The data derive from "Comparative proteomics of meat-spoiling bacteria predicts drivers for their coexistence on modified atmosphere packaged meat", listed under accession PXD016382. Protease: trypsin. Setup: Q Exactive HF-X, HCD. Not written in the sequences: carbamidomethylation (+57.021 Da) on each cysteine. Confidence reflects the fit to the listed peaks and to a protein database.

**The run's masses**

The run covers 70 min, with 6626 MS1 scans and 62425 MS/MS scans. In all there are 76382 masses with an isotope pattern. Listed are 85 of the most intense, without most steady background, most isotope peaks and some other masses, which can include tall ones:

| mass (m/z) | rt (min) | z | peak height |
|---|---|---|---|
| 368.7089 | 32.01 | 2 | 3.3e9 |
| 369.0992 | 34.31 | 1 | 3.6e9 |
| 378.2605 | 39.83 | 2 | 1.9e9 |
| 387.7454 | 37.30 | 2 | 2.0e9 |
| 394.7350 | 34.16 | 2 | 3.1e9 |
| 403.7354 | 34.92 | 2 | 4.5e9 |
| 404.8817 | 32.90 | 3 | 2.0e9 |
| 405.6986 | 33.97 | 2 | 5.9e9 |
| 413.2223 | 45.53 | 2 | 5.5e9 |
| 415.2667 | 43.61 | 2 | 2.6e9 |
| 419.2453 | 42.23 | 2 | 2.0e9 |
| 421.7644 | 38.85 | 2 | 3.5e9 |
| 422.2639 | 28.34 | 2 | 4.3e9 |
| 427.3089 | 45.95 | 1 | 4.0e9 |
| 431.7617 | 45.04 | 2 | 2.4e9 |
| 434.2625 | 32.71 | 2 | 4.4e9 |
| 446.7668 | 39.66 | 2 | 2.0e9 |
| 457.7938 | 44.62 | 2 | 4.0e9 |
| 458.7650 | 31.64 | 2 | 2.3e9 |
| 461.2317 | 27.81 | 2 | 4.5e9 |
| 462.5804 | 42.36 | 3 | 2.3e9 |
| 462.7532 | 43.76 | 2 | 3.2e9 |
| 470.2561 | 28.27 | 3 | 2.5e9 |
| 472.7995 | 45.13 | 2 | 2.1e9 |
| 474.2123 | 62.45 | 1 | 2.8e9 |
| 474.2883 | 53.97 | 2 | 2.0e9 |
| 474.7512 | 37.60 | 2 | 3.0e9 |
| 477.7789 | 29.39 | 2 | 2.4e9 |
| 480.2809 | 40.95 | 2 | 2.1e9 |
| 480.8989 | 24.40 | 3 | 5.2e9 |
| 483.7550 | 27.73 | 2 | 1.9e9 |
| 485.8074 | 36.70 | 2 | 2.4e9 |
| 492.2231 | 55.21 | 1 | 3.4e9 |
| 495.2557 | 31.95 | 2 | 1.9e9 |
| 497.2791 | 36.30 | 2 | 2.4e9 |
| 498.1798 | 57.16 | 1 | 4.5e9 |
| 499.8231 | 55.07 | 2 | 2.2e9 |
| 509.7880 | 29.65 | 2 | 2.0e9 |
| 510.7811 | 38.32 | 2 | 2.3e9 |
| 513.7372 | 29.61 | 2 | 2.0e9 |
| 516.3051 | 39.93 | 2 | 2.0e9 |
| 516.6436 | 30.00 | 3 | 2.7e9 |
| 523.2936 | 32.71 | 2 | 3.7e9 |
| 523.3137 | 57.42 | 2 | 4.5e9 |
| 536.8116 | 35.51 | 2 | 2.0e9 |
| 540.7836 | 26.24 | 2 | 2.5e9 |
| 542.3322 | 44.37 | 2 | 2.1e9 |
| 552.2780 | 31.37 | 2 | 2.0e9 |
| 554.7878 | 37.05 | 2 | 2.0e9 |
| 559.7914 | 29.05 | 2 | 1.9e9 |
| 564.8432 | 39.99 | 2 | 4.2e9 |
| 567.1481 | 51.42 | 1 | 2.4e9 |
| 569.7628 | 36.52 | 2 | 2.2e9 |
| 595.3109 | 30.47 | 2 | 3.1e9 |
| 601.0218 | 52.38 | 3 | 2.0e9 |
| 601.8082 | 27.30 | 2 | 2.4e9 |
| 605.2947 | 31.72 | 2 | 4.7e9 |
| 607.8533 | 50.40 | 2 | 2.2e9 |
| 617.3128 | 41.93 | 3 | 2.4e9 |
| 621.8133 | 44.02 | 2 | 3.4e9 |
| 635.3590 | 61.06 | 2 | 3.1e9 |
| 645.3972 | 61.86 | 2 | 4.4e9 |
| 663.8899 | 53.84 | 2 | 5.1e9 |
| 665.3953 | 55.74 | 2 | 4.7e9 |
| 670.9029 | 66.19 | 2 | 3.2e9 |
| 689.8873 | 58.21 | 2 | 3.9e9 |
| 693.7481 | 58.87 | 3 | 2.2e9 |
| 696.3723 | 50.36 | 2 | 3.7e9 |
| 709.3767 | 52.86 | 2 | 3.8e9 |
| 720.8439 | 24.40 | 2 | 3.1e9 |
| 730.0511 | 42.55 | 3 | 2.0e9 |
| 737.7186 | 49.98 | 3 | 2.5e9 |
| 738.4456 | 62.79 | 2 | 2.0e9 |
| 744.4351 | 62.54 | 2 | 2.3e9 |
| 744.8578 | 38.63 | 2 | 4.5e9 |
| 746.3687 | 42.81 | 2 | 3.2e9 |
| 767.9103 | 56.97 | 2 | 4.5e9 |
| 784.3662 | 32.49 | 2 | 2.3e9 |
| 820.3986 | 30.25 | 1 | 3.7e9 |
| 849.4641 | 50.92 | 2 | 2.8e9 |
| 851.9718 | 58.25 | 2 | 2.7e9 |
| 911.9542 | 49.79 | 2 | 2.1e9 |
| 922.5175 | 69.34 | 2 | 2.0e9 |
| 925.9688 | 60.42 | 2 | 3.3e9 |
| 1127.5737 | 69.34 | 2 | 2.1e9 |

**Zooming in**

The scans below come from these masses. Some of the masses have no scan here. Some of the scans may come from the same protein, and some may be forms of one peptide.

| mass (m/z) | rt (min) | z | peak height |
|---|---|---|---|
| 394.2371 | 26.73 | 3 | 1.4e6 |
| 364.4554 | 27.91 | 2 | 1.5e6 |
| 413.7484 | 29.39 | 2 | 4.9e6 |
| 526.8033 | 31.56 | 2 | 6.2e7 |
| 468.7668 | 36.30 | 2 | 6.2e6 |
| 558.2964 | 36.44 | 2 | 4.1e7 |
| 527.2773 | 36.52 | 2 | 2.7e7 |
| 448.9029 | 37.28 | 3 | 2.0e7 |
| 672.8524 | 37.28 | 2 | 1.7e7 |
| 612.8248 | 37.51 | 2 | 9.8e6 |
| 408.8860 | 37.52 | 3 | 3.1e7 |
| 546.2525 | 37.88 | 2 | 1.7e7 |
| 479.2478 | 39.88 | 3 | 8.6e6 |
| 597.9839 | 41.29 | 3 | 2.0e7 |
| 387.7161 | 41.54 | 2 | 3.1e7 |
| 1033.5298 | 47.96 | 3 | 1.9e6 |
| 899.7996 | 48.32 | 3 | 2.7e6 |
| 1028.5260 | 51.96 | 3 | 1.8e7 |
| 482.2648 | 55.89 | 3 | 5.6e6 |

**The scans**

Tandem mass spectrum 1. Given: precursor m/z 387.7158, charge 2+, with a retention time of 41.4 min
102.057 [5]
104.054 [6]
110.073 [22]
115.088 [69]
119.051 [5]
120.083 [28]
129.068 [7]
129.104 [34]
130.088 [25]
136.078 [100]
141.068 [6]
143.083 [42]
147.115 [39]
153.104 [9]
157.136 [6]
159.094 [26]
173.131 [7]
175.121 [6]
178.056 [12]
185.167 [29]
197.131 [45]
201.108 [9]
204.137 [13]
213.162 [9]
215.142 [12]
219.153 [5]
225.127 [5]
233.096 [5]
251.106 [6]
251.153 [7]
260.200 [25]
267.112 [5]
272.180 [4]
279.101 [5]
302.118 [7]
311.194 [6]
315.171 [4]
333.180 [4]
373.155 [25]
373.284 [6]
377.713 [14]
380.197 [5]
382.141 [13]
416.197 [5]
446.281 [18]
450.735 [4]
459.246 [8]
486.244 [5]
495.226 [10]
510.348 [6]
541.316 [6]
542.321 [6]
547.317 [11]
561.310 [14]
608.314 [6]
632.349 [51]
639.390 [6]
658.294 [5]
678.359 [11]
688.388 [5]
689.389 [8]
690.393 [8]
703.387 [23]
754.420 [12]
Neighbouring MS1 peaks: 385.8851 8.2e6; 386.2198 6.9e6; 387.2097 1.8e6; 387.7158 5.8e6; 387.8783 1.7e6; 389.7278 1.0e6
Interpretation: AAADWLK
Chance of being right: 0.99
Source protein: Glycine betaine ABC transporter substrate-binding protein (RAK27_16960, A0AAW9K3H3)
Peak annotations:
102.057 [5] "unassigned"
104.054 [6] "unassigned"
110.073 [22] "unassigned"
115.088 [69] "a(2)"
119.051 [5] "unassigned"
120.083 [28] "unassigned"
129.068 [7] "unassigned"
129.104 [34] "y(1)-H2O"
130.088 [25] "y(1)-NH3"
136.078 [100] "unassigned"
141.068 [6] "unassigned"
143.083 [42] "b(2)"
147.115 [39] "y(1)"
153.104 [9] "unassigned"
157.136 [6] "unassigned"
159.094 [26] "immonium W"
173.131 [7] "unassigned"
175.121 [6] "unassigned"
178.056 [12] "unassigned"
185.167 [29] "unassigned"
197.131 [45] "unassigned"
201.108 [9] "unassigned"
204.137 [13] "unassigned"
213.162 [9] "unassigned"
215.142 [12] "unassigned"
219.153 [5] "unassigned"
225.127 [5] "unassigned"
233.096 [5] "unassigned"
251.106 [6] "unassigned"
251.153 [7] "unassigned"
260.200 [25] "y(2)"
267.112 [5] "unassigned"
272.180 [4] "unassigned"
279.101 [5] "unassigned"
302.118 [7] "unassigned"
311.194 [6] "unassigned"
315.171 [4] "unassigned"
333.180 [4] "unassigned"
373.155 [25] "int ADW"
373.284 [6] "unassigned"
377.713 [14] "unassigned"
380.197 [5] "unassigned"
382.141 [13] "unassigned"
416.197 [5] "unassigned"
446.281 [18] "y(3)"
450.735 [4] "unassigned"
459.246 [8] "unassigned"
486.244 [5] "int ADWL"
495.226 [10] "unassigned"
510.348 [6] "unassigned"
541.316 [6] "unassigned"
542.321 [6] "unassigned"
547.317 [11] "unassigned"
561.310 [14] "y(4)"
608.314 [6] "unassigned"
632.349 [51] "y(5)"
639.390 [6] "unassigned"
658.294 [5] "unassigned"
678.359 [11] "unassigned"
688.388 [5] "unassigned"
689.389 [8] "unassigned"
690.393 [8] "unassigned"
703.387 [23] "y(6)"
754.420 [12] "unassigned"
Probable co-eluting peptide: ELYDEHLLK [z=3] - y(3) (373.284) | y(4) (510.348) | y(5) (639.390) | y(6) (754.420)

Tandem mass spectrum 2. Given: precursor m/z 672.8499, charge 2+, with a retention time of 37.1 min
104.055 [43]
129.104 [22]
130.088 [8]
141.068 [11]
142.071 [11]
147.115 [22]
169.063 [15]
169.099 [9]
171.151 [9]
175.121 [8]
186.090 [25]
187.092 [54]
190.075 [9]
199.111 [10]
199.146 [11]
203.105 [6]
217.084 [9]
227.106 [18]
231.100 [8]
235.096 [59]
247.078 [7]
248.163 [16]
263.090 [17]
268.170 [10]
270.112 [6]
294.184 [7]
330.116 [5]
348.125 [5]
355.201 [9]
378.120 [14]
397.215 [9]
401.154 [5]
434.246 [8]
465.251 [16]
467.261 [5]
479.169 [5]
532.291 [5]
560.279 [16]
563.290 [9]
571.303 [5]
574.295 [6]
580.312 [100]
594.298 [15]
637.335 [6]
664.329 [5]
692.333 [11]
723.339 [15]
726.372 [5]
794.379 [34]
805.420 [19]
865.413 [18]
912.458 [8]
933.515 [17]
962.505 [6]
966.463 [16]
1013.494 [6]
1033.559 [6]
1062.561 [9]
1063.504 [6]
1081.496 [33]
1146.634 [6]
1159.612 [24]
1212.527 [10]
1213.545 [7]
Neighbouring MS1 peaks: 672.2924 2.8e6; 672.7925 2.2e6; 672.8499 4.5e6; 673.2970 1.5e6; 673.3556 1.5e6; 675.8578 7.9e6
Interpretation: ANPEKLEEWTK
Chance of being right: 0.99
Source protein: Glycine betaine ABC transporter substrate-binding protein (RAK27_16960, A0AAW9K3H3)
Peak annotations:
104.055 [43] "unassigned"
129.104 [22] "y(1)-H2O"
130.088 [8] "y(1)-NH3"
141.068 [11] "unassigned"
142.071 [11] "unassigned"
147.115 [22] "y(1)"
169.063 [15] "b(2)-NH3"
169.099 [9] "unassigned"
171.151 [9] "unassigned"
175.121 [8] "unassigned"
186.090 [25] "b(2)"
187.092 [54] "unassigned"
190.075 [9] "unassigned"
199.111 [10] "unassigned"
199.146 [11] "unassigned"
203.105 [6] "unassigned"
217.084 [9] "unassigned"
227.106 [18] "unassigned"
231.100 [8] "unassigned"
235.096 [59] "unassigned"
247.078 [7] "unassigned"
248.163 [16] "y(2)"
263.090 [17] "unassigned"
268.170 [10] "unassigned"
270.112 [6] "unassigned"
294.184 [7] "unassigned"
330.116 [5] "unassigned"
348.125 [5] "unassigned"
355.201 [9] "int PEK"
378.120 [14] "unassigned"
397.215 [9] "unassigned"
401.154 [5] "unassigned"
434.246 [8] "y(3)"
465.251 [16] "unassigned"
467.261 [5] "y(7)^2"
479.169 [5] "unassigned"
532.291 [5] "unassigned"
560.279 [16] "unassigned"
563.290 [9] "y(4)"
571.303 [5] "y(9)-H2O^2"
574.295 [6] "unassigned"
580.312 [100] "y(9)^2"
594.298 [15] "unassigned"
637.335 [6] "y(10)^2"
664.329 [5] "unassigned"
692.333 [11] "y(5)"
723.339 [15] "unassigned"
726.372 [5] "int PEKLEE"
794.379 [34] "unassigned"
805.420 [19] "y(6)"
865.413 [18] "unassigned"
912.458 [8] "unassigned"
933.515 [17] "y(7)"
962.505 [6] "unassigned"
966.463 [16] "unassigned"
1013.494 [6] "unassigned"
1033.559 [6] "unassigned"
1062.561 [9] "y(8)"
1063.504 [6] "unassigned"
1081.496 [33] "unassigned"
1146.634 [6] "unassigned"
1159.612 [24] "y(9)"
1212.527 [10] "unassigned"
1213.545 [7] "unassigned"

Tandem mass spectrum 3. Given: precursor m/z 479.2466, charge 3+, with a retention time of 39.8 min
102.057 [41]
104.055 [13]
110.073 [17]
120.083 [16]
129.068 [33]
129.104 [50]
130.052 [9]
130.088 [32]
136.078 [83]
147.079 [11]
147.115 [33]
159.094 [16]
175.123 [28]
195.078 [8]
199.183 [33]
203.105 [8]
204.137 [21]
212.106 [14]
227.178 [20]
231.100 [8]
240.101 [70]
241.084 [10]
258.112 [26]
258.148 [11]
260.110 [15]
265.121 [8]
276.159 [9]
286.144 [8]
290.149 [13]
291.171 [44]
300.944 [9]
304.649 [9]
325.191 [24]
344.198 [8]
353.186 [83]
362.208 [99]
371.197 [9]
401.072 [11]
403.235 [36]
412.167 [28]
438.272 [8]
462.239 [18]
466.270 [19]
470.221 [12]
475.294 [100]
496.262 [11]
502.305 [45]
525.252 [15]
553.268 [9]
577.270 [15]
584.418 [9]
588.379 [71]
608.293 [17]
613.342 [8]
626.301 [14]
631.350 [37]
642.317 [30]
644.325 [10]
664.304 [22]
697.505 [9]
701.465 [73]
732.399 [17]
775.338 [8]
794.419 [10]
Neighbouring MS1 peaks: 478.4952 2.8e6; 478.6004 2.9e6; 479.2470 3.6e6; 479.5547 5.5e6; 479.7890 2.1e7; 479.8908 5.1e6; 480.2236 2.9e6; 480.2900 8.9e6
Interpretation: KDEPTAYEVLDR
Chance of being right: 0.99
Source protein: Glycine betaine ABC transporter substrate-binding protein (RAK27_16960, A0AAW9K3H3)
Peak annotations:
102.057 [41] "immonium E"
104.055 [13] "unassigned"
110.073 [17] "unassigned"
120.083 [16] "unassigned"
129.068 [33] "unassigned"
129.104 [50] "unassigned"
130.052 [9] "unassigned"
130.088 [32] "unassigned"
136.078 [83] "immonium Y"
147.079 [11] "unassigned"
147.115 [33] "unassigned"
159.094 [16] "unassigned"
175.123 [28] "y(1)"
195.078 [8] "unassigned"
199.183 [33] "unassigned"
203.105 [8] "unassigned"
204.137 [21] "unassigned"
212.106 [14] "unassigned"
227.178 [20] "unassigned"
231.100 [8] "unassigned"
240.101 [70] "unassigned"
241.084 [10] "unassigned"
258.112 [26] "unassigned"
258.148 [11] "unassigned"
260.110 [15] "unassigned"
265.121 [8] "unassigned"
276.159 [9] "unassigned"
286.144 [8] "b(5)^2"
290.149 [13] "y(2)"
291.171 [44] "unassigned"
300.944 [9] "unassigned"
304.649 [9] "unassigned"
325.191 [24] "unassigned"
344.198 [8] "unassigned"
353.186 [83] "unassigned"
362.208 [99] "unassigned"
371.197 [9] "unassigned"
401.072 [11] "unassigned"
403.235 [36] "y(3)"
412.167 [28] "unassigned"
438.272 [8] "unassigned"
462.239 [18] "unassigned"
466.270 [19] "unassigned"
470.221 [12] "unassigned"
475.294 [100] "unassigned"
496.262 [11] "unassigned"
502.305 [45] "y(4)"
525.252 [15] "unassigned"
553.268 [9] "b(5)-H2O"
577.270 [15] "unassigned"
584.418 [9] "unassigned"
588.379 [71] "unassigned"
608.293 [17] "unassigned"
613.342 [8] "y(5)-H2O"
626.301 [14] "unassigned"
631.350 [37] "y(5)"
642.317 [30] "b(6)"
644.325 [10] "unassigned"
664.304 [22] "unassigned"
697.505 [9] "unassigned"
701.465 [73] "unassigned"
732.399 [17] "unassigned"
775.338 [8] "unassigned"
794.419 [10] "y(6)"

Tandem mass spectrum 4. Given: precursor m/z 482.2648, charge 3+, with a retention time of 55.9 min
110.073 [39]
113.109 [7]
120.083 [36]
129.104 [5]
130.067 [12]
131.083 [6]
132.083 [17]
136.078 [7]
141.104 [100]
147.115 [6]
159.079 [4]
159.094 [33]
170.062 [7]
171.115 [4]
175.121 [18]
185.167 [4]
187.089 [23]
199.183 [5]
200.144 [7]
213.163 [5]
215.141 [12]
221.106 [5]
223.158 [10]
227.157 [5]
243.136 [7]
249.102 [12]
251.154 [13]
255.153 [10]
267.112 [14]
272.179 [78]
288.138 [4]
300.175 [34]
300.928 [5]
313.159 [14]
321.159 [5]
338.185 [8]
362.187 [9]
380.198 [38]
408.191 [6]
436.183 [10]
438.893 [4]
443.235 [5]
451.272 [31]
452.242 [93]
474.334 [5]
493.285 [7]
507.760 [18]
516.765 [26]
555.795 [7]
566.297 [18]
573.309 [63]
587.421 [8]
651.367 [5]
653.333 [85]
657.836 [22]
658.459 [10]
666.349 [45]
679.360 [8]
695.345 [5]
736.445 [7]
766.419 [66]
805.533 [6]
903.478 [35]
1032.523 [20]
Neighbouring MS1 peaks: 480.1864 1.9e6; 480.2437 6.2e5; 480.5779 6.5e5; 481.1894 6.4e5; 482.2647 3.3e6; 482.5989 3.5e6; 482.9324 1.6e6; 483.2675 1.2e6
Interpretation: unassigned

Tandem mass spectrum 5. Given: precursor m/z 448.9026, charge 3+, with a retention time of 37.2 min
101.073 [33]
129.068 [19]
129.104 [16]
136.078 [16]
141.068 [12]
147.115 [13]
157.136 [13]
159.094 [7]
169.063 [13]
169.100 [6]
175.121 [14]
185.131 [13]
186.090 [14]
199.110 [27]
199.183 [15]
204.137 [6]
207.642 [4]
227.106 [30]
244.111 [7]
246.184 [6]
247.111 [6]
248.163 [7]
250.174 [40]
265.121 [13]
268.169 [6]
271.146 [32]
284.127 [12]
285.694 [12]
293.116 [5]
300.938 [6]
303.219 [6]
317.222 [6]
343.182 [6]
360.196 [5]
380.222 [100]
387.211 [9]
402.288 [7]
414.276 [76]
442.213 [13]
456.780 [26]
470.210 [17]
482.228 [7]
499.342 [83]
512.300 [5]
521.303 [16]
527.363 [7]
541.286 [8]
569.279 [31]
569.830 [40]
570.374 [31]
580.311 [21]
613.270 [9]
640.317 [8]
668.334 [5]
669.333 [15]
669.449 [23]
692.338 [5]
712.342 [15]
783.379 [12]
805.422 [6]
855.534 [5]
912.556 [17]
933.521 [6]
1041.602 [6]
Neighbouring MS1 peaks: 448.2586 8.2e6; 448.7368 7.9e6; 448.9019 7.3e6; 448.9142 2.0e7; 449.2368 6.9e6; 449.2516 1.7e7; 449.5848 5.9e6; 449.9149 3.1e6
Same neutral mass as scan 2, at another charge and at about the same time. The peaks in common include scan 2's b(2), y(1), y(2), y(5), y(6), y(7) and y(9)^2.
Interpretation: ANPEKLEEWTK
Chance of being right: 0.90
Source protein: Glycine betaine ABC transporter substrate-binding protein (RAK27_16960, A0AAW9K3H3)
Peak annotations:
101.073 [33] "unassigned"
129.068 [19] "unassigned"
129.104 [16] "y(1)-H2O"
136.078 [16] "unassigned"
141.068 [12] "unassigned"
147.115 [13] "y(1)"
157.136 [13] "unassigned"
159.094 [7] "immonium W"
169.063 [13] "b(2)-NH3"
169.100 [6] "unassigned"
175.121 [14] "unassigned"
185.131 [13] "unassigned"
186.090 [14] "b(2)"
199.110 [27] "unassigned"
199.183 [15] "unassigned"
204.137 [6] "unassigned"
207.642 [4] "unassigned"
227.106 [30] "unassigned"
244.111 [7] "unassigned"
246.184 [6] "unassigned"
247.111 [6] "unassigned"
248.163 [7] "y(2)"
250.174 [40] "unassigned"
265.121 [13] "unassigned"
268.169 [6] "unassigned"
271.146 [32] "unassigned"
284.127 [12] "unassigned"
285.694 [12] "unassigned"
293.116 [5] "unassigned"
300.938 [6] "unassigned"
303.219 [6] "unassigned"
317.222 [6] "unassigned"
343.182 [6] "unassigned"
360.196 [5] "unassigned"
380.222 [100] "unassigned"
387.211 [9] "y(9)^3"
402.288 [7] "unassigned"
414.276 [76] "unassigned"
442.213 [13] "unassigned"
456.780 [26] "unassigned"
470.210 [17] "unassigned"
482.228 [7] "unassigned"
499.342 [83] "unassigned"
512.300 [5] "unassigned"
521.303 [16] "unassigned"
527.363 [7] "unassigned"
541.286 [8] "unassigned"
569.279 [31] "unassigned"
569.830 [40] "unassigned"
570.374 [31] "unassigned"
580.311 [21] "y(9)^2"
613.270 [9] "unassigned"
640.317 [8] "unassigned"
668.334 [5] "unassigned"
669.333 [15] "unassigned"
669.449 [23] "unassigned"
692.338 [5] "y(5)"
712.342 [15] "unassigned"
783.379 [12] "unassigned"
805.422 [6] "y(6)"
855.534 [5] "unassigned"
912.556 [17] "unassigned"
933.521 [6] "y(7)"
1041.602 [6] "unassigned"
Probable co-eluting peptide: IAVMYDGK [z=2] - b(2) (185.131) | y(2) (204.137) | y(4) (482.228) | y(5) (613.270) | y(6) (712.342) | y(7) (783.379)

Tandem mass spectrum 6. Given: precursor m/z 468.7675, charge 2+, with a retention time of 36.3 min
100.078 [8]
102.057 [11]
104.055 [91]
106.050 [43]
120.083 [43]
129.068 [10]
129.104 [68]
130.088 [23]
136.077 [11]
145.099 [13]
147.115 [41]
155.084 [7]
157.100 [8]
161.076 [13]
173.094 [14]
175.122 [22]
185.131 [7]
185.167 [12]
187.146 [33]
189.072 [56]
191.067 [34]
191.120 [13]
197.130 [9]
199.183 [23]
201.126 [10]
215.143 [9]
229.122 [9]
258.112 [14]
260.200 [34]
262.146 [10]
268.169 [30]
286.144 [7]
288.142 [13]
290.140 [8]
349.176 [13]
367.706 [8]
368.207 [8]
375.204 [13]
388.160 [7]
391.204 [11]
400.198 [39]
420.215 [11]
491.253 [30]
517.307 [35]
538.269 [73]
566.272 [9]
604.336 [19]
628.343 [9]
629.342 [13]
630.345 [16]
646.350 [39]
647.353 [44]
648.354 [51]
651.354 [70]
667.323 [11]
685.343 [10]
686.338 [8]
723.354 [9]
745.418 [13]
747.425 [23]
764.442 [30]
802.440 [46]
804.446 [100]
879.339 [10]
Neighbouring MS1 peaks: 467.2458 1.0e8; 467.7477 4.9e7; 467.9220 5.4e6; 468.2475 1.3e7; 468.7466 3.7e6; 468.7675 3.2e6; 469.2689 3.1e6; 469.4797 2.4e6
Interpretation: ATIIYAER
Chance of being right: 0.99
Source protein: Rpn family recombination-promoting nuclease/putative transposase (RAK27_08395, A0AAW9JYG4)
Peak annotations:
100.078 [8] "unassigned"
102.057 [11] "immonium E"
104.055 [91] "unassigned"
106.050 [43] "unassigned"
120.083 [43] "unassigned"
129.068 [10] "unassigned"
129.104 [68] "unassigned"
130.088 [23] "unassigned"
136.077 [11] "immonium Y"
145.099 [13] "a(2)"
147.115 [41] "unassigned"
155.084 [7] "b(2)-H2O"
157.100 [8] "unassigned"
161.076 [13] "unassigned"
173.094 [14] "b(2)"
175.122 [22] "y(1)"
185.131 [7] "unassigned"
185.167 [12] "unassigned"
187.146 [33] "unassigned"
189.072 [56] "unassigned"
191.067 [34] "unassigned"
191.120 [13] "unassigned"
197.130 [9] "unassigned"
199.183 [23] "unassigned"
201.126 [10] "unassigned"
215.143 [9] "unassigned"
229.122 [9] "unassigned"
258.112 [14] "unassigned"
260.200 [34] "unassigned"
262.146 [10] "unassigned"
268.169 [30] "b(3)-H2O"
286.144 [7] "unassigned"
288.142 [13] "unassigned"
290.140 [8] "unassigned"
349.176 [13] "unassigned"
367.706 [8] "unassigned"
368.207 [8] "unassigned"
375.204 [13] "y(3)"
388.160 [7] "unassigned"
391.204 [11] "unassigned"
400.198 [39] "unassigned"
420.215 [11] "unassigned"
491.253 [30] "unassigned"
517.307 [35] "unassigned"
538.269 [73] "y(4)"
566.272 [9] "unassigned"
604.336 [19] "unassigned"
628.343 [9] "unassigned"
629.342 [13] "unassigned"
630.345 [16] "unassigned"
646.350 [39] "unassigned"
647.353 [44] "unassigned"
648.354 [51] "unassigned"
651.354 [70] "y(5)"
667.323 [11] "unassigned"
685.343 [10] "unassigned"
686.338 [8] "unassigned"
723.354 [9] "unassigned"
745.418 [13] "unassigned"
747.425 [23] "unassigned"
764.442 [30] "y(6)"
802.440 [46] "unassigned"
804.446 [100] "unassigned"
879.339 [10] "unassigned"
Probable co-eluting peptide: MGVEGAELK [z=2] - y(1) (147.115) | b(2) (189.072) | y(2) (260.200) | b(3) (288.142) | y(5) (517.307) | y(6) (646.350) | y(7) (745.418) | y(8) (802.440)

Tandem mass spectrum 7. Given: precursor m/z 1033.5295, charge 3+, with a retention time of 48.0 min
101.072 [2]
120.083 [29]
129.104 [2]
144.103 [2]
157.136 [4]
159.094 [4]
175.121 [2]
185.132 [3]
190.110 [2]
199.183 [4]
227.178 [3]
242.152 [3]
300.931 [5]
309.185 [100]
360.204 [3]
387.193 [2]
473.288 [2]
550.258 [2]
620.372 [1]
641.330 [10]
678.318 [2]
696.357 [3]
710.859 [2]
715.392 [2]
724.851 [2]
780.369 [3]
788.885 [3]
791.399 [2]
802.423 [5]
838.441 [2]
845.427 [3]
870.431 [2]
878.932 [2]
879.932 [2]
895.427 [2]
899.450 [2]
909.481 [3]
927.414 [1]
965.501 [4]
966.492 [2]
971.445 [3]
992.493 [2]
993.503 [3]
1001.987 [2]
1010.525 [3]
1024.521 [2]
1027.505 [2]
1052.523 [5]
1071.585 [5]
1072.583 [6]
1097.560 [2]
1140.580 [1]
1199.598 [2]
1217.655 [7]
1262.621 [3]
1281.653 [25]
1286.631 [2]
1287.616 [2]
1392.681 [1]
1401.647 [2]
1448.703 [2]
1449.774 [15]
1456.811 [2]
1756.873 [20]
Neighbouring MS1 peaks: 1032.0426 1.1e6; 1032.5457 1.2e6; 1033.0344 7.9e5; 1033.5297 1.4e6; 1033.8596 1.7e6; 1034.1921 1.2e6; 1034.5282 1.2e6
Interpretation: AISDYQLDKNNWQLQPSSTAAM[Oxidation]TSTLAK
Chance of being right: 0.90
Source protein: Glycine betaine ABC transporter substrate-binding protein (RAK27_16960, A0AAW9K3H3)
Peak annotations:
101.072 [2] "immonium Q"
120.083 [29] "unassigned"
129.104 [2] "y(1)-H2O"
144.103 [2] "unassigned"
157.136 [4] "a(2)"
159.094 [4] "immonium W"
175.121 [2] "unassigned"
185.132 [3] "b(2)"
190.110 [2] "unassigned"
199.183 [4] "unassigned"
227.178 [3] "unassigned"
242.152 [3] "unassigned"
300.931 [5] "unassigned"
309.185 [100] "unassigned"
360.204 [3] "unassigned"
387.193 [2] "b(4)"
473.288 [2] "unassigned"
550.258 [2] "b(5)"
620.372 [1] "y(6)"
641.330 [10] "y(13)^2"
678.318 [2] "b(6)"
696.357 [3] "y(14)-H2O^2"
710.859 [2] "unassigned"
715.392 [2] "unassigned"
724.851 [2] "b(12)^2"
780.369 [3] "b(13)-NH3^2"
788.885 [3] "b(13)^2"
791.399 [2] "b(7)"
802.423 [5] "unassigned"
838.441 [2] "y(8)"
845.427 [3] "b(14)^2"
870.431 [2] "unassigned"
878.932 [2] "unassigned"
879.932 [2] "unassigned"
895.427 [2] "unassigned"
899.450 [2] "unassigned"
909.481 [3] "y(9)"
927.414 [1] "unassigned"
965.501 [4] "unassigned"
966.492 [2] "unassigned"
971.445 [3] "unassigned"
992.493 [2] "b(17)-H2O^2"
993.503 [3] "y(10)-NH3"
1001.987 [2] "unassigned"
1010.525 [3] "y(10)"
1024.521 [2] "y(19)-NH3^2"
1027.505 [2] "prec-H2O^3"
1052.523 [5] "unassigned"
1071.585 [5] "unassigned"
1072.583 [6] "unassigned"
1097.560 [2] "y(11)"
1140.580 [1] "unassigned"
1199.598 [2] "unassigned"
1217.655 [7] "y(13)-CH4SO"
1262.621 [3] "b(11)"
1281.653 [25] "y(13)"
1286.631 [2] "unassigned"
1287.616 [2] "unassigned"
1392.681 [1] "y(14)-NH3"
1401.647 [2] "unassigned"
1448.703 [2] "b(12)"
1449.774 [15] "unassigned"
1456.811 [2] "unassigned"
1756.873 [20] "unassigned"

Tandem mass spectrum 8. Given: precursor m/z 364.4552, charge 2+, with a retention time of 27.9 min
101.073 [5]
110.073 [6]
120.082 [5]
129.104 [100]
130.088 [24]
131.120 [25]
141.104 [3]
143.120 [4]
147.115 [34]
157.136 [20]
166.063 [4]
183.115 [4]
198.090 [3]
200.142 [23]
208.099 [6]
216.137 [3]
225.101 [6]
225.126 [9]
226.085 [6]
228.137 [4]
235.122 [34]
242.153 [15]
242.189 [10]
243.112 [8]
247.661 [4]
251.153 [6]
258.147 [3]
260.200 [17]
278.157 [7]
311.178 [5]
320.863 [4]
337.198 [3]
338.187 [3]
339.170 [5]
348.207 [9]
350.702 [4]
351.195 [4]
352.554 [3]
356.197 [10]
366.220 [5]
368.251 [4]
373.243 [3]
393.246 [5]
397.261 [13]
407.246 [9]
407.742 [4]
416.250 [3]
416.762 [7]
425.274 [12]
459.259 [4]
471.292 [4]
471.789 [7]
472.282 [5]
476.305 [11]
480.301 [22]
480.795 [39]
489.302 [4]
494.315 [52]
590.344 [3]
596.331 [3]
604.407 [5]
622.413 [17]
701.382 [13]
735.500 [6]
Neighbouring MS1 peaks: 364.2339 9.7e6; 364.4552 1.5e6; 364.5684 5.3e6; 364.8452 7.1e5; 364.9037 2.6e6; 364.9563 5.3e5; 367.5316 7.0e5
Interpretation: no peptide assigned

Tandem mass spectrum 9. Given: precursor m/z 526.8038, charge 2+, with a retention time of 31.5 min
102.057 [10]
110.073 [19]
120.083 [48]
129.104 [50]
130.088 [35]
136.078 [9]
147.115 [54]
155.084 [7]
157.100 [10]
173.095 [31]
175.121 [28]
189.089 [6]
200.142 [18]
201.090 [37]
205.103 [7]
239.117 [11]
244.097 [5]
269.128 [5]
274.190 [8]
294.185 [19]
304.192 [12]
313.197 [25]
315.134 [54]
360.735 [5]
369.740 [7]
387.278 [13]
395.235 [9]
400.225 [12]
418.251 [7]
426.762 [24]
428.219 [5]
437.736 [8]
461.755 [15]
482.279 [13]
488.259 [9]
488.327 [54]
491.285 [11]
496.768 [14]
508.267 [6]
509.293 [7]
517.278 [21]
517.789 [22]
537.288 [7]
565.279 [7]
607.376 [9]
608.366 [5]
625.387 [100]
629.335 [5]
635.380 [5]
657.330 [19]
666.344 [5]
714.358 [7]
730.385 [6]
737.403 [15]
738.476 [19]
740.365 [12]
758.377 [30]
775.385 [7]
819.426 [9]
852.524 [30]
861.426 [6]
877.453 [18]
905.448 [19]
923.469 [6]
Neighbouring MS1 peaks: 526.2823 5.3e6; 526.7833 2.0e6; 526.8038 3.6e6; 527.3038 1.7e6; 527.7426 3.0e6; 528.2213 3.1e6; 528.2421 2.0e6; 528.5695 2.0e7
Interpretation: AENIHTIVR
Chance of being right: 0.99
Source protein: Glycine betaine ABC transporter substrate-binding protein (RAK27_16960, A0AAW9K3H3)
Peak annotations:
102.057 [10] "immonium E"
110.073 [19] "immonium H"
120.083 [48] "unassigned"
129.104 [50] "unassigned"
130.088 [35] "unassigned"
136.078 [9] "unassigned"
147.115 [54] "unassigned"
155.084 [7] "unassigned"
157.100 [10] "unassigned"
173.095 [31] "a(2)"
175.121 [28] "y(1)"
189.089 [6] "unassigned"
200.142 [18] "unassigned"
201.090 [37] "b(2)"
205.103 [7] "unassigned"
239.117 [11] "int HT"
244.097 [5] "int EN"
269.128 [5] "unassigned"
274.190 [8] "y(2)"
294.185 [19] "unassigned"
304.192 [12] "y(5)-H2O^2"
313.197 [25] "y(5)^2"
315.134 [54] "b(3)"
360.735 [5] "y(6)-H2O^2"
369.740 [7] "y(6)^2"
387.278 [13] "y(3)"
395.235 [9] "unassigned"
400.225 [12] "a(4)"
418.251 [7] "y(7)-NH3^2"
426.762 [24] "y(7)^2"
428.219 [5] "b(4)"
437.736 [8] "unassigned"
461.755 [15] "unassigned"
482.279 [13] "y(8)-H2O^2"
488.259 [9] "unassigned"
488.327 [54] "y(4)"
491.285 [11] "y(8)^2"
496.768 [14] "unassigned"
508.267 [6] "unassigned"
509.293 [7] "unassigned"
517.278 [21] "unassigned"
517.789 [22] "unassigned"
537.288 [7] "a(5)"
565.279 [7] "b(5)"
607.376 [9] "y(5)-H2O"
608.366 [5] "y(5)-NH3"
625.387 [100] "y(5)"
629.335 [5] "unassigned"
635.380 [5] "unassigned"
657.330 [19] "unassigned"
666.344 [5] "unassigned"
714.358 [7] "unassigned"
730.385 [6] "unassigned"
737.403 [15] "unassigned"
738.476 [19] "y(6)"
740.365 [12] "unassigned"
758.377 [30] "unassigned"
775.385 [7] "unassigned"
819.426 [9] "unassigned"
852.524 [30] "y(7)"
861.426 [6] "unassigned"
877.453 [18] "unassigned"
905.448 [19] "unassigned"
923.469 [6] "unassigned"
Probable co-eluting peptide: ERIEETFK [z=2] - y(1) (147.115) | y(2) (294.185) | y(3) (395.235) | b(5) (657.330) | b(6) (758.377) | b(7) (905.448)

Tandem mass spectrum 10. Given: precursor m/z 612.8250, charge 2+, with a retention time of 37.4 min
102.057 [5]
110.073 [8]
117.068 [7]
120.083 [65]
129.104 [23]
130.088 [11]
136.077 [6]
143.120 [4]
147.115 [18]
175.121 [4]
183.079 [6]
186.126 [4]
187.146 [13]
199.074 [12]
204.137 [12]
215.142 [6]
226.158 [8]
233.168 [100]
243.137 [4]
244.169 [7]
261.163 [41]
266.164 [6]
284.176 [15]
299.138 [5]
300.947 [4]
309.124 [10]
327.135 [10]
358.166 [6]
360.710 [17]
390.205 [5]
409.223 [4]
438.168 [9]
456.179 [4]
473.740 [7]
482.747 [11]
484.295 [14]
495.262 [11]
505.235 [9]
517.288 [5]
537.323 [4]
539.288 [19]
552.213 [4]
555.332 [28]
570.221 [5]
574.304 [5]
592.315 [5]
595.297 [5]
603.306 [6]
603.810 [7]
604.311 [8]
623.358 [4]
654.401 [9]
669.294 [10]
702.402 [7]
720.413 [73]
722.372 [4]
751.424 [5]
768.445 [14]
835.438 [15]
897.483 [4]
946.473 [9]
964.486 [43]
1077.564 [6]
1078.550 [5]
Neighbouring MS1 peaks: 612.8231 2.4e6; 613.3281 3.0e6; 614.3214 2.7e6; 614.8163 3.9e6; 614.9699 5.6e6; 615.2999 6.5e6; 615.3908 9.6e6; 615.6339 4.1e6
Interpretation: FLEDPKGSFGK
Chance of being right: 0.99
Source protein: Glycine betaine ABC transporter substrate-binding protein (RAK27_16960, A0AAW9K3H3)
Peak annotations:
102.057 [5] "immonium E"
110.073 [8] "unassigned"
117.068 [7] "unassigned"
120.083 [65] "immonium F"
129.104 [23] "y(1)-H2O"
130.088 [11] "y(1)-NH3"
136.077 [6] "unassigned"
143.120 [4] "unassigned"
147.115 [18] "y(1)"
175.121 [4] "unassigned"
183.079 [6] "unassigned"
186.126 [4] "y(2)-H2O"
187.146 [13] "unassigned"
199.074 [12] "unassigned"
204.137 [12] "y(2)"
215.142 [6] "int LE-CO"
226.158 [8] "int PK"
233.168 [100] "a(2)"
243.137 [4] "int LE"
244.169 [7] "unassigned"
261.163 [41] "b(2)"
266.164 [6] "unassigned"
284.176 [15] "unassigned"
299.138 [5] "unassigned"
300.947 [4] "unassigned"
309.124 [10] "unassigned"
327.135 [10] "unassigned"
358.166 [6] "int LED"
360.710 [17] "y(7)^2"
390.205 [5] "b(3)"
409.223 [4] "y(8)-H2O^2"
438.168 [9] "unassigned"
456.179 [4] "unassigned"
473.740 [7] "y(9)-H2O^2"
482.747 [11] "y(9)^2"
484.295 [14] "unassigned"
495.262 [11] "y(5)"
505.235 [9] "b(4)"
517.288 [5] "unassigned"
537.323 [4] "unassigned"
539.288 [19] "y(10)^2"
552.213 [4] "unassigned"
555.332 [28] "unassigned"
570.221 [5] "unassigned"
574.304 [5] "int PKGSFG"
592.315 [5] "unassigned"
595.297 [5] "unassigned"
603.306 [6] "unassigned"
603.810 [7] "unassigned"
604.311 [8] "prec-NH3^2"
623.358 [4] "y(6)"
654.401 [9] "unassigned"
669.294 [10] "unassigned"
702.402 [7] "y(7)-H2O"
720.413 [73] "y(7)"
722.372 [4] "unassigned"
751.424 [5] "unassigned"
768.445 [14] "unassigned"
835.438 [15] "y(8)"
897.483 [4] "unassigned"
946.473 [9] "y(9)-H2O"
964.486 [43] "y(9)"
1077.564 [6] "y(10)"
1078.550 [5] "unassigned"

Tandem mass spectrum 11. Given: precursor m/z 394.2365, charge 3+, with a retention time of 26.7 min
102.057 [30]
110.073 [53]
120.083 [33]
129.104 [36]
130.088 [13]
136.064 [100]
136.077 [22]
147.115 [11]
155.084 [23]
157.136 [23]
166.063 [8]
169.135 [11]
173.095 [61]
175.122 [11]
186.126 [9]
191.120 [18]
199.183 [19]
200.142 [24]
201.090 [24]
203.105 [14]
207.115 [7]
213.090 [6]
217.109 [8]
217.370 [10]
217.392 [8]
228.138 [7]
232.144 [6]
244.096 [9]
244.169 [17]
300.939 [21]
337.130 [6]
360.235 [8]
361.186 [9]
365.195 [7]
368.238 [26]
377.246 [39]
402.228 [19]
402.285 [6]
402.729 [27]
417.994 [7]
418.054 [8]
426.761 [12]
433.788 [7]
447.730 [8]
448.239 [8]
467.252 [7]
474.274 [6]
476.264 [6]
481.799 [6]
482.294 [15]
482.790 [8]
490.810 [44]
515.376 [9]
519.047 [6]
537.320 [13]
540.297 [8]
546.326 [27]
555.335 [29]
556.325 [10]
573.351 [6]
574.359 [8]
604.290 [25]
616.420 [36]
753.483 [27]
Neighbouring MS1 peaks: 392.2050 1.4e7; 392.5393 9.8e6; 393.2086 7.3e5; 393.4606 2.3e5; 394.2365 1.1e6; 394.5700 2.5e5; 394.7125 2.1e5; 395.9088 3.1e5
Relative to scan 9, the neutral mass is about 128.09 Da heavier. Shared peaks include scan 9's b(2). Moved by the same mass, divided by the ion's charge: that scan's y(2) to 402.285 (y(3) here), y(3) to 515.376 (y(4) here), y(4) to 616.420 (y(5) here), y(5) to 753.483 (y(6) here), y(5)^2 to 377.246 (y(6)^2 here).
Interpretation: AENIHTIVRK
Chance of being right: 0.99
Source protein: Glycine betaine ABC transporter substrate-binding protein (RAK27_16960, A0AAW9K3H3)
Peak annotations:
102.057 [30] "immonium E"
110.073 [53] "immonium H"
120.083 [33] "unassigned"
129.104 [36] "y(1)-H2O"
130.088 [13] "y(1)-NH3"
136.064 [100] "unassigned"
136.077 [22] "unassigned"
147.115 [11] "y(1)"
155.084 [23] "unassigned"
157.136 [23] "unassigned"
166.063 [8] "unassigned"
169.135 [11] "unassigned"
173.095 [61] "a(2)"
175.122 [11] "unassigned"
186.126 [9] "unassigned"
191.120 [18] "unassigned"
199.183 [19] "unassigned"
200.142 [24] "unassigned"
201.090 [24] "b(2)"
203.105 [14] "unassigned"
207.115 [7] "unassigned"
213.090 [6] "unassigned"
217.109 [8] "unassigned"
217.370 [10] "unassigned"
217.392 [8] "unassigned"
228.138 [7] "unassigned"
232.144 [6] "unassigned"
244.096 [9] "unassigned"
244.169 [17] "unassigned"
300.939 [21] "unassigned"
337.130 [6] "unassigned"
360.235 [8] "unassigned"
361.186 [9] "unassigned"
365.195 [7] "unassigned"
368.238 [26] "y(6)-H2O^2"
377.246 [39] "y(6)^2"
402.228 [19] "unassigned"
402.285 [6] "y(3)"
402.729 [27] "unassigned"
417.994 [7] "unassigned"
418.054 [8] "unassigned"
426.761 [12] "unassigned"
433.788 [7] "y(7)^2"
447.730 [8] "unassigned"
448.239 [8] "unassigned"
467.252 [7] "unassigned"
474.274 [6] "unassigned"
476.264 [6] "unassigned"
481.799 [6] "unassigned"
482.294 [15] "y(8)-NH3^2"
482.790 [8] "unassigned"
490.810 [44] "y(8)^2"
515.376 [9] "y(4)"
519.047 [6] "unassigned"
537.320 [13] "unassigned"
540.297 [8] "unassigned"
546.326 [27] "y(9)-H2O^2"
555.335 [29] "y(9)^2"
556.325 [10] "unassigned"
573.351 [6] "unassigned"
574.359 [8] "unassigned"
604.290 [25] "unassigned"
616.420 [36] "y(5)"
753.483 [27] "y(6)"

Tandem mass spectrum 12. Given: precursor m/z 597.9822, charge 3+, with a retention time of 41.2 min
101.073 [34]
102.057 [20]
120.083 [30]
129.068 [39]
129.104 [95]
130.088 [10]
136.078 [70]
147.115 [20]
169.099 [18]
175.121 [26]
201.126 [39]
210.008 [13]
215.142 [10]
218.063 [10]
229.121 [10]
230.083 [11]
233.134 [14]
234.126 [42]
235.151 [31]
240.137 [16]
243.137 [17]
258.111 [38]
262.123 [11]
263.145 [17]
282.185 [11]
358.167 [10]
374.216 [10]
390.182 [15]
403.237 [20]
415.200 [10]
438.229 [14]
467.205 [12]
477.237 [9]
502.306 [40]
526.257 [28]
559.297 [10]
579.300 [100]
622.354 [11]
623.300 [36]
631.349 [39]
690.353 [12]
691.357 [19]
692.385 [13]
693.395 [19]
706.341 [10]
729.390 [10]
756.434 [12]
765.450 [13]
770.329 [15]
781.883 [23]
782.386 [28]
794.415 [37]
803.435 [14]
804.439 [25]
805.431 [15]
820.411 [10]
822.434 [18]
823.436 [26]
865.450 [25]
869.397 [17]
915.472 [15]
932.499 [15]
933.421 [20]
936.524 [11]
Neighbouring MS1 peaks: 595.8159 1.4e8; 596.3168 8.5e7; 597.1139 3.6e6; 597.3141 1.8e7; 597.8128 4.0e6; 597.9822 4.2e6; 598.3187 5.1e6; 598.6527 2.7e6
Compared with scan 3, the neutral mass is about 356.21 Da heavier. Recurring here: that scan's y(1), y(3), y(4), y(5) and y(6).
Interpretation: DLKKDEPTAYEVLDR
Chance of being right: 0.99
Source protein: Glycine betaine ABC transporter substrate-binding protein (RAK27_16960, A0AAW9K3H3)
Peak annotations:
101.073 [34] "unassigned"
102.057 [20] "immonium E"
120.083 [30] "unassigned"
129.068 [39] "unassigned"
129.104 [95] "unassigned"
130.088 [10] "unassigned"
136.078 [70] "immonium Y"
147.115 [20] "unassigned"
169.099 [18] "unassigned"
175.121 [26] "y(1)"
201.126 [39] "a(2)"
210.008 [13] "unassigned"
215.142 [10] "unassigned"
218.063 [10] "unassigned"
229.121 [10] "b(2)"
230.083 [11] "unassigned"
233.134 [14] "unassigned"
234.126 [42] "unassigned"
235.151 [31] "unassigned"
240.137 [16] "unassigned"
243.137 [17] "unassigned"
258.111 [38] "unassigned"
262.123 [11] "unassigned"
263.145 [17] "unassigned"
282.185 [11] "unassigned"
358.167 [10] "unassigned"
374.216 [10] "unassigned"
390.182 [15] "unassigned"
403.237 [20] "y(3)"
415.200 [10] "unassigned"
438.229 [14] "unassigned"
467.205 [12] "unassigned"
477.237 [9] "unassigned"
502.306 [40] "y(4)"
526.257 [28] "unassigned"
559.297 [10] "unassigned"
579.300 [100] "unassigned"
622.354 [11] "unassigned"
623.300 [36] "unassigned"
631.349 [39] "y(5)"
690.353 [12] "unassigned"
691.357 [19] "unassigned"
692.385 [13] "unassigned"
693.395 [19] "unassigned"
706.341 [10] "unassigned"
729.390 [10] "b(6)"
756.434 [12] "unassigned"
765.450 [13] "unassigned"
770.329 [15] "unassigned"
781.883 [23] "unassigned"
782.386 [28] "unassigned"
794.415 [37] "y(6)"
803.435 [14] "unassigned"
804.439 [25] "unassigned"
805.431 [15] "unassigned"
820.411 [10] "unassigned"
822.434 [18] "unassigned"
823.436 [26] "unassigned"
865.450 [25] "y(7)"
869.397 [17] "unassigned"
915.472 [15] "unassigned"
932.499 [15] "unassigned"
933.421 [20] "unassigned"
936.524 [11] "unassigned"

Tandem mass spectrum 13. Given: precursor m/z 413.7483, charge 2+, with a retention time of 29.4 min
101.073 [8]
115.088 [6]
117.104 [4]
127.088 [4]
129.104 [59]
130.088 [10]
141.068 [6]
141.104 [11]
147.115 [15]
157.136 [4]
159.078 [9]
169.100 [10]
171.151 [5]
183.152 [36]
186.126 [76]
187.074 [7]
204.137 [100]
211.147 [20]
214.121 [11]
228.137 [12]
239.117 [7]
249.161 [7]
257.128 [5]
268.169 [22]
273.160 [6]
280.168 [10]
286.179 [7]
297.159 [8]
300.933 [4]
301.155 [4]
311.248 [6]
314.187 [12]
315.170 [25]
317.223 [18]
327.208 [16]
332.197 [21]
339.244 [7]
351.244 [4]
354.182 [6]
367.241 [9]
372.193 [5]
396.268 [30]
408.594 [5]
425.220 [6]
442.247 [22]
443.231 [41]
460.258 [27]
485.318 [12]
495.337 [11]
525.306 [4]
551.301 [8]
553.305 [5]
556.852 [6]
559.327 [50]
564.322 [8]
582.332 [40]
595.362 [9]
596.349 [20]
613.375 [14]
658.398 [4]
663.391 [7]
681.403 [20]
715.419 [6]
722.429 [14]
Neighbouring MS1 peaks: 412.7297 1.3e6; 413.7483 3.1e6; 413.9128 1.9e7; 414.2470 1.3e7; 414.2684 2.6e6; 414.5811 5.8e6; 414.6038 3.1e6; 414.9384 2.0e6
Interpretation: AILSHTGK
Chance of being right: 0.25
Source protein: DUF6275 family protein (RAK27_11850, A0AAW9K6L3), if the peptide is right
Peak annotations:
101.073 [8] "unassigned"
115.088 [6] "unassigned"
117.104 [4] "unassigned"
127.088 [4] "unassigned"
129.104 [59] "unassigned"
130.088 [10] "y(1)-NH3"
141.068 [6] "unassigned"
141.104 [11] "unassigned"
147.115 [15] "y(1)"
157.136 [4] "a(2)"
159.078 [9] "unassigned"
169.100 [10] "unassigned"
171.151 [5] "unassigned"
183.152 [36] "unassigned"
186.126 [76] "unassigned"
187.074 [7] "unassigned"
204.137 [100] "y(2)"
211.147 [20] "unassigned"
214.121 [11] "unassigned"
228.137 [12] "unassigned"
239.117 [7] "unassigned"
249.161 [7] "unassigned"
257.128 [5] "unassigned"
268.169 [22] "unassigned"
273.160 [6] "unassigned"
280.168 [10] "unassigned"
286.179 [7] "unassigned"
297.159 [8] "unassigned"
300.933 [4] "unassigned"
301.155 [4] "unassigned"
311.248 [6] "unassigned"
314.187 [12] "unassigned"
315.170 [25] "unassigned"
317.223 [18] "unassigned"
327.208 [16] "unassigned"
332.197 [21] "unassigned"
339.244 [7] "unassigned"
351.244 [4] "unassigned"
354.182 [6] "unassigned"
367.241 [9] "b(4)-H2O"
372.193 [5] "unassigned"
396.268 [30] "unassigned"
408.594 [5] "unassigned"
425.220 [6] "y(4)-NH3"
442.247 [22] "y(4)"
443.231 [41] "unassigned"
460.258 [27] "unassigned"
485.318 [12] "unassigned"
495.337 [11] "unassigned"
525.306 [4] "unassigned"
551.301 [8] "unassigned"
553.305 [5] "unassigned"
556.852 [6] "unassigned"
559.327 [50] "unassigned"
564.322 [8] "unassigned"
582.332 [40] "unassigned"
595.362 [9] "unassigned"
596.349 [20] "unassigned"
613.375 [14] "unassigned"
658.398 [4] "unassigned"
663.391 [7] "unassigned"
681.403 [20] "unassigned"
715.419 [6] "unassigned"
722.429 [14] "unassigned"

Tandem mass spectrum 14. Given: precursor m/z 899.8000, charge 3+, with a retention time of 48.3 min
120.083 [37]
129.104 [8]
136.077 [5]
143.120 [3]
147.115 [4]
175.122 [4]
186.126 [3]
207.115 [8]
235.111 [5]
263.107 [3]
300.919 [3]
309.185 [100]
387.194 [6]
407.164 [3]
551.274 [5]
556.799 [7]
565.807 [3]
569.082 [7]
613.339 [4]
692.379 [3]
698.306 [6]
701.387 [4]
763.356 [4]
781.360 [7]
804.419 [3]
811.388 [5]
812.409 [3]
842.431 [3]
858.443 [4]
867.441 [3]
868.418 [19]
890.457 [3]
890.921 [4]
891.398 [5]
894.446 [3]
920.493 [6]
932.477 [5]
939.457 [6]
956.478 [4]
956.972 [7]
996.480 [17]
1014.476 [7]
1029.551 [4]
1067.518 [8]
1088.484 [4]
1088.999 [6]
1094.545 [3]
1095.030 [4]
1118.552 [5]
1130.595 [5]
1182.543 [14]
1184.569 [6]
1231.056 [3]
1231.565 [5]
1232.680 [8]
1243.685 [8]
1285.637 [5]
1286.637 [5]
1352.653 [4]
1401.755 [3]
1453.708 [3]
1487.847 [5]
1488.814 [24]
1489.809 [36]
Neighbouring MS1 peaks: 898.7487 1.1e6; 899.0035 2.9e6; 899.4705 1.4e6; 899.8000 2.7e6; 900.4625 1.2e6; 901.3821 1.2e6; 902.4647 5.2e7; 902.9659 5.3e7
Interpretation: KPVGEQINYTITGIDAGAGIM[Oxidation]SSTEK selected as M+1
Chance of being right: 0.99
Source protein: Glycine betaine ABC transporter substrate-binding protein (RAK27_16960, A0AAW9K3H3)
Peak annotations:
120.083 [37] "unassigned"
129.104 [8] "y(1)-H2O"
136.077 [5] "immonium Y"
143.120 [3] "unassigned"
147.115 [4] "y(1)"
175.122 [4] "unassigned"
186.126 [3] "unassigned"
207.115 [8] "unassigned"
235.111 [5] "unassigned"
263.107 [3] "unassigned"
300.919 [3] "unassigned"
309.185 [100] "unassigned"
387.194 [6] "int TGID"
407.164 [3] "unassigned"
551.274 [5] "y(5)"
556.799 [7] "b(10)-H2O^2"
565.807 [3] "b(10)^2"
569.082 [7] "unassigned"
613.339 [4] "b(11)-H2O^2"
692.379 [3] "b(13)-H2O^2"
698.306 [6] "y(6)"
701.387 [4] "b(13)^2"
763.356 [4] "unassigned"
781.360 [7] "unassigned"
804.419 [3] "y(8)-CH4SO"
811.388 [5] "unassigned"
812.409 [3] "unassigned"
842.431 [3] "unassigned"
858.443 [4] "unassigned"
867.441 [3] "unassigned"
868.418 [19] "y(8)"
890.457 [3] "unassigned"
890.921 [4] "unassigned"
891.398 [5] "unassigned"
894.446 [3] "unassigned"
920.493 [6] "unassigned"
932.477 [5] "y(10)-CH4SO"
939.457 [6] "y(9)"
956.478 [4] "unassigned"
956.972 [7] "unassigned"
996.480 [17] "y(10)"
1014.476 [7] "unassigned"
1029.551 [4] "b(9)"
1067.518 [8] "y(11)"
1088.484 [4] "unassigned"
1088.999 [6] "unassigned"
1094.545 [3] "unassigned"
1095.030 [4] "unassigned"
1118.552 [5] "y(12)-CH4SO"
1130.595 [5] "b(10)"
1182.543 [14] "y(12)"
1184.569 [6] "unassigned"
1231.056 [3] "unassigned"
1231.565 [5] "unassigned"
1232.680 [8] "unassigned"
1243.685 [8] "b(11)"
1285.637 [5] "unassigned"
1286.637 [5] "unassigned"
1352.653 [4] "y(14)"
1401.755 [3] "b(13)"
1453.708 [3] "y(15)"
1487.847 [5] "unassigned"
1488.814 [24] "unassigned"
1489.809 [36] "unassigned"

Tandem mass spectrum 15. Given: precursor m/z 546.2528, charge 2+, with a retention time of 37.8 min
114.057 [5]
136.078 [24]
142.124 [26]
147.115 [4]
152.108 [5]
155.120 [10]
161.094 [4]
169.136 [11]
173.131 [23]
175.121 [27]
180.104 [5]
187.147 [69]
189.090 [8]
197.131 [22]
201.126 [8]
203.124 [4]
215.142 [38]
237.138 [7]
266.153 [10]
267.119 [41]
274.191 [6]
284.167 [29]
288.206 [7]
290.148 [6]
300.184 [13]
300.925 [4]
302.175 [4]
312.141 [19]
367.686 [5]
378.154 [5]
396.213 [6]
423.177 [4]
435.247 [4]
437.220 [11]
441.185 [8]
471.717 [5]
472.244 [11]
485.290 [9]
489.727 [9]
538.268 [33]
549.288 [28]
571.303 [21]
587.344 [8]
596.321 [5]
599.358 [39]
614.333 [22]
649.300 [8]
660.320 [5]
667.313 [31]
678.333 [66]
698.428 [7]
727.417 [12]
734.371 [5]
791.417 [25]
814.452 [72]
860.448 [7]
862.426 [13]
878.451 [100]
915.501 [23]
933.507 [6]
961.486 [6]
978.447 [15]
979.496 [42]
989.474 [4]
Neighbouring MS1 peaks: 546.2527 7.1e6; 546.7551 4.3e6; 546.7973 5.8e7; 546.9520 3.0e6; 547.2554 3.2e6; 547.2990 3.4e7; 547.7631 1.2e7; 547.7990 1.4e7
Interpretation: unassigned

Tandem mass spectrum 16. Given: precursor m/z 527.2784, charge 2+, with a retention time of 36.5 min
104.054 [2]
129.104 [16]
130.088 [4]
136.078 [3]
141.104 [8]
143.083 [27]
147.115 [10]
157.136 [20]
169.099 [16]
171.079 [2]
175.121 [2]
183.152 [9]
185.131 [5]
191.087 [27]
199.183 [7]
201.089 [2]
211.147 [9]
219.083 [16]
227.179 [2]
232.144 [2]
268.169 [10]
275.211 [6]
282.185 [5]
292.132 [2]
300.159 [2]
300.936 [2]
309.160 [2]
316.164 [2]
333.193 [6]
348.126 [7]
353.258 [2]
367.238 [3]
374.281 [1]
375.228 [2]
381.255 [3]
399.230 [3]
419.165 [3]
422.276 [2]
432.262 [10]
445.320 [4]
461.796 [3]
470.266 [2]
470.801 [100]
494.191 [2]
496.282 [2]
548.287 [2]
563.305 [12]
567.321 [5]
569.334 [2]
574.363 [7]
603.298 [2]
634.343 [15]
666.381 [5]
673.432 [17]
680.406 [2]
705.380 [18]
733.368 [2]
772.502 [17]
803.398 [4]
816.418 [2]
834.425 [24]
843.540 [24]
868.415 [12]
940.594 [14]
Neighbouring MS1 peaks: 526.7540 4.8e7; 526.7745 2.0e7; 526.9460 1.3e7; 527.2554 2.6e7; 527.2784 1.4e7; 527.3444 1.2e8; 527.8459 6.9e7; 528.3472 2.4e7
Interpretation: unidentified

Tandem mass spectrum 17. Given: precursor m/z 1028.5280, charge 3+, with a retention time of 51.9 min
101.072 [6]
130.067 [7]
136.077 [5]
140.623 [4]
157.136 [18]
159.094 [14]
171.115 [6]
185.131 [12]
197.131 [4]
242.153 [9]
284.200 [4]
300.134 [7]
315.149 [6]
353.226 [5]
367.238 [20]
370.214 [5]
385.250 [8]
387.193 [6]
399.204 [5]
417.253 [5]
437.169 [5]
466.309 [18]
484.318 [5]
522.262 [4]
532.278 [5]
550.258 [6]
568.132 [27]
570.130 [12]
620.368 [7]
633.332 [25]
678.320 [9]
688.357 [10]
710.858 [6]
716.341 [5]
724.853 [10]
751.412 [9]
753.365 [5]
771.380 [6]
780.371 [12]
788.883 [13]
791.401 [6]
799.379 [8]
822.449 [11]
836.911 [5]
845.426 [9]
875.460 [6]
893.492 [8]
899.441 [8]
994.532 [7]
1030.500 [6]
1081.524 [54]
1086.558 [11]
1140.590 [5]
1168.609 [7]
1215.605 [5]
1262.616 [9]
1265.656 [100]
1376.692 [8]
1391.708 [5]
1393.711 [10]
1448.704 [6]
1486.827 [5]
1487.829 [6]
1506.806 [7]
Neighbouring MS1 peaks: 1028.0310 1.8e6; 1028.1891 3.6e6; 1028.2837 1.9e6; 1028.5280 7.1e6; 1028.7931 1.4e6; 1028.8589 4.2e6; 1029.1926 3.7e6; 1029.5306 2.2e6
Interpretation: AISDYQLDKNNWQLQPSSTAAMTSTLAK selected as M+1
Chance of being right: 0.99
Source protein: Glycine betaine ABC transporter substrate-binding protein (RAK27_16960, A0AAW9K3H3)
Peak annotations:
101.072 [6] "immonium Q"
130.067 [7] "unassigned"
136.077 [5] "immonium Y"
140.623 [4] "unassigned"
157.136 [18] "a(2)"
159.094 [14] "immonium W"
171.115 [6] "unassigned"
185.131 [12] "b(2)"
197.131 [4] "unassigned"
242.153 [9] "int QL"
284.200 [4] "unassigned"
300.134 [7] "unassigned"
315.149 [6] "int WQ"
353.226 [5] "unassigned"
367.238 [20] "unassigned"
370.214 [5] "int QLQ"
385.250 [8] "unassigned"
387.193 [6] "b(4)"
399.204 [5] "unassigned"
417.253 [5] "unassigned"
437.169 [5] "unassigned"
466.309 [18] "unassigned"
484.318 [5] "unassigned"
522.262 [4] "a(5)"
532.278 [5] "y(11)-H2O^2"
550.258 [6] "b(5)"
568.132 [27] "unassigned"
570.130 [12] "unassigned"
620.368 [7] "y(6)"
633.332 [25] "y(13)^2"
678.320 [9] "b(6)"
688.357 [10] "y(14)-H2O^2"
710.858 [6] "unassigned"
716.341 [5] "b(12)-NH3^2"
724.853 [10] "b(12)^2"
751.412 [9] "y(7)"
753.365 [5] "unassigned"
771.380 [6] "unassigned"
780.371 [12] "b(13)-NH3^2"
788.883 [13] "b(13)^2"
791.401 [6] "b(7)"
799.379 [8] "unassigned"
822.449 [11] "y(8)"
836.911 [5] "b(14)-NH3^2"
845.426 [9] "b(14)^2"
875.460 [6] "unassigned"
893.492 [8] "y(9)"
899.441 [8] "unassigned"
994.532 [7] "y(10)"
1030.500 [6] "unassigned"
1081.524 [54] "unassigned"
1086.558 [11] "unassigned"
1140.590 [5] "unassigned"
1168.609 [7] "y(12)"
1215.605 [5] "unassigned"
1262.616 [9] "b(11)"
1265.656 [100] "y(13)"
1376.692 [8] "y(14)-NH3"
1391.708 [5] "unassigned"
1393.711 [10] "y(14)"
1448.704 [6] "b(12)"
1486.827 [5] "unassigned"
1487.829 [6] "unassigned"
1506.806 [7] "y(15)"

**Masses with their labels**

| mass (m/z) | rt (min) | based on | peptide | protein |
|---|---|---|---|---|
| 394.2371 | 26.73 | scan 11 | AENIHTIVRK | Glycine betaine ABC transporter substrate-binding protein (A0AAW9K3H3) |
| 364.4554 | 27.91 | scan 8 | unknown | - |
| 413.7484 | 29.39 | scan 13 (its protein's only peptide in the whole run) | AILSHTGK (only a guess) | DUF6275 family protein (A0AAW9K6L3), if the peptide is right (rests on one peptide) |
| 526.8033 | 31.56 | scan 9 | AENIHTIVR | Glycine betaine ABC transporter substrate-binding protein (A0AAW9K3H3) |
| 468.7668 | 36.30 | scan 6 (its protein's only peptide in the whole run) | ATIIYAER | Rpn family recombination-promoting nuclease/putative transposase (A0AAW9JYG4) (rests on one peptide) |
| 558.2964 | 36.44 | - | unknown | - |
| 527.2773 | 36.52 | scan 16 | unknown | - |
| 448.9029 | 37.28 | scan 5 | ANPEKLEEWTK | Glycine betaine ABC transporter substrate-binding protein (A0AAW9K3H3) |
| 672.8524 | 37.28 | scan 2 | ANPEKLEEWTK | Glycine betaine ABC transporter substrate-binding protein (A0AAW9K3H3) |
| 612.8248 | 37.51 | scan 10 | FLEDPKGSFGK | Glycine betaine ABC transporter substrate-binding protein (A0AAW9K3H3) |
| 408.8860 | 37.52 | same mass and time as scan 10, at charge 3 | FLEDPKGSFGK | Glycine betaine ABC transporter substrate-binding protein (A0AAW9K3H3) |
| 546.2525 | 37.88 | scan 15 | unknown | - |
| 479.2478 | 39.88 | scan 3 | KDEPTAYEVLDR | Glycine betaine ABC transporter substrate-binding protein (A0AAW9K3H3) |
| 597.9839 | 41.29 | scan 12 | DLKKDEPTAYEVLDR | Glycine betaine ABC transporter substrate-binding protein (A0AAW9K3H3) |
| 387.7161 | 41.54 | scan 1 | AAADWLK | Glycine betaine ABC transporter substrate-binding protein (A0AAW9K3H3) |
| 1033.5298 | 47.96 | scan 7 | AISDYQLDKNNWQLQPSSTAAM[Oxidation]TSTLAK | Glycine betaine ABC transporter substrate-binding protein (A0AAW9K3H3) |
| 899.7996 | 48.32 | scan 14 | KPVGEQINYTITGIDAGAGIM[Oxidation]SSTEK selected as M+1 | Glycine betaine ABC transporter substrate-binding protein (A0AAW9K3H3) |
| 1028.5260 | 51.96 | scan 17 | AISDYQLDKNNWQLQPSSTAAMTSTLAK selected as M+1 | Glycine betaine ABC transporter substrate-binding protein (A0AAW9K3H3) |
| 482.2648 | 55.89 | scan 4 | unknown | - |

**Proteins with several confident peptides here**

- Scans 1, 2, 3, 5, 7, 9, 10, 11, 12, 14 and 17: 9 peptides of Glycine betaine ABC transporter substrate-binding protein (RAK27_16960, A0AAW9K3H3). These scans cover residues 31-84, 110-145 and 169-186 of its 296 residues.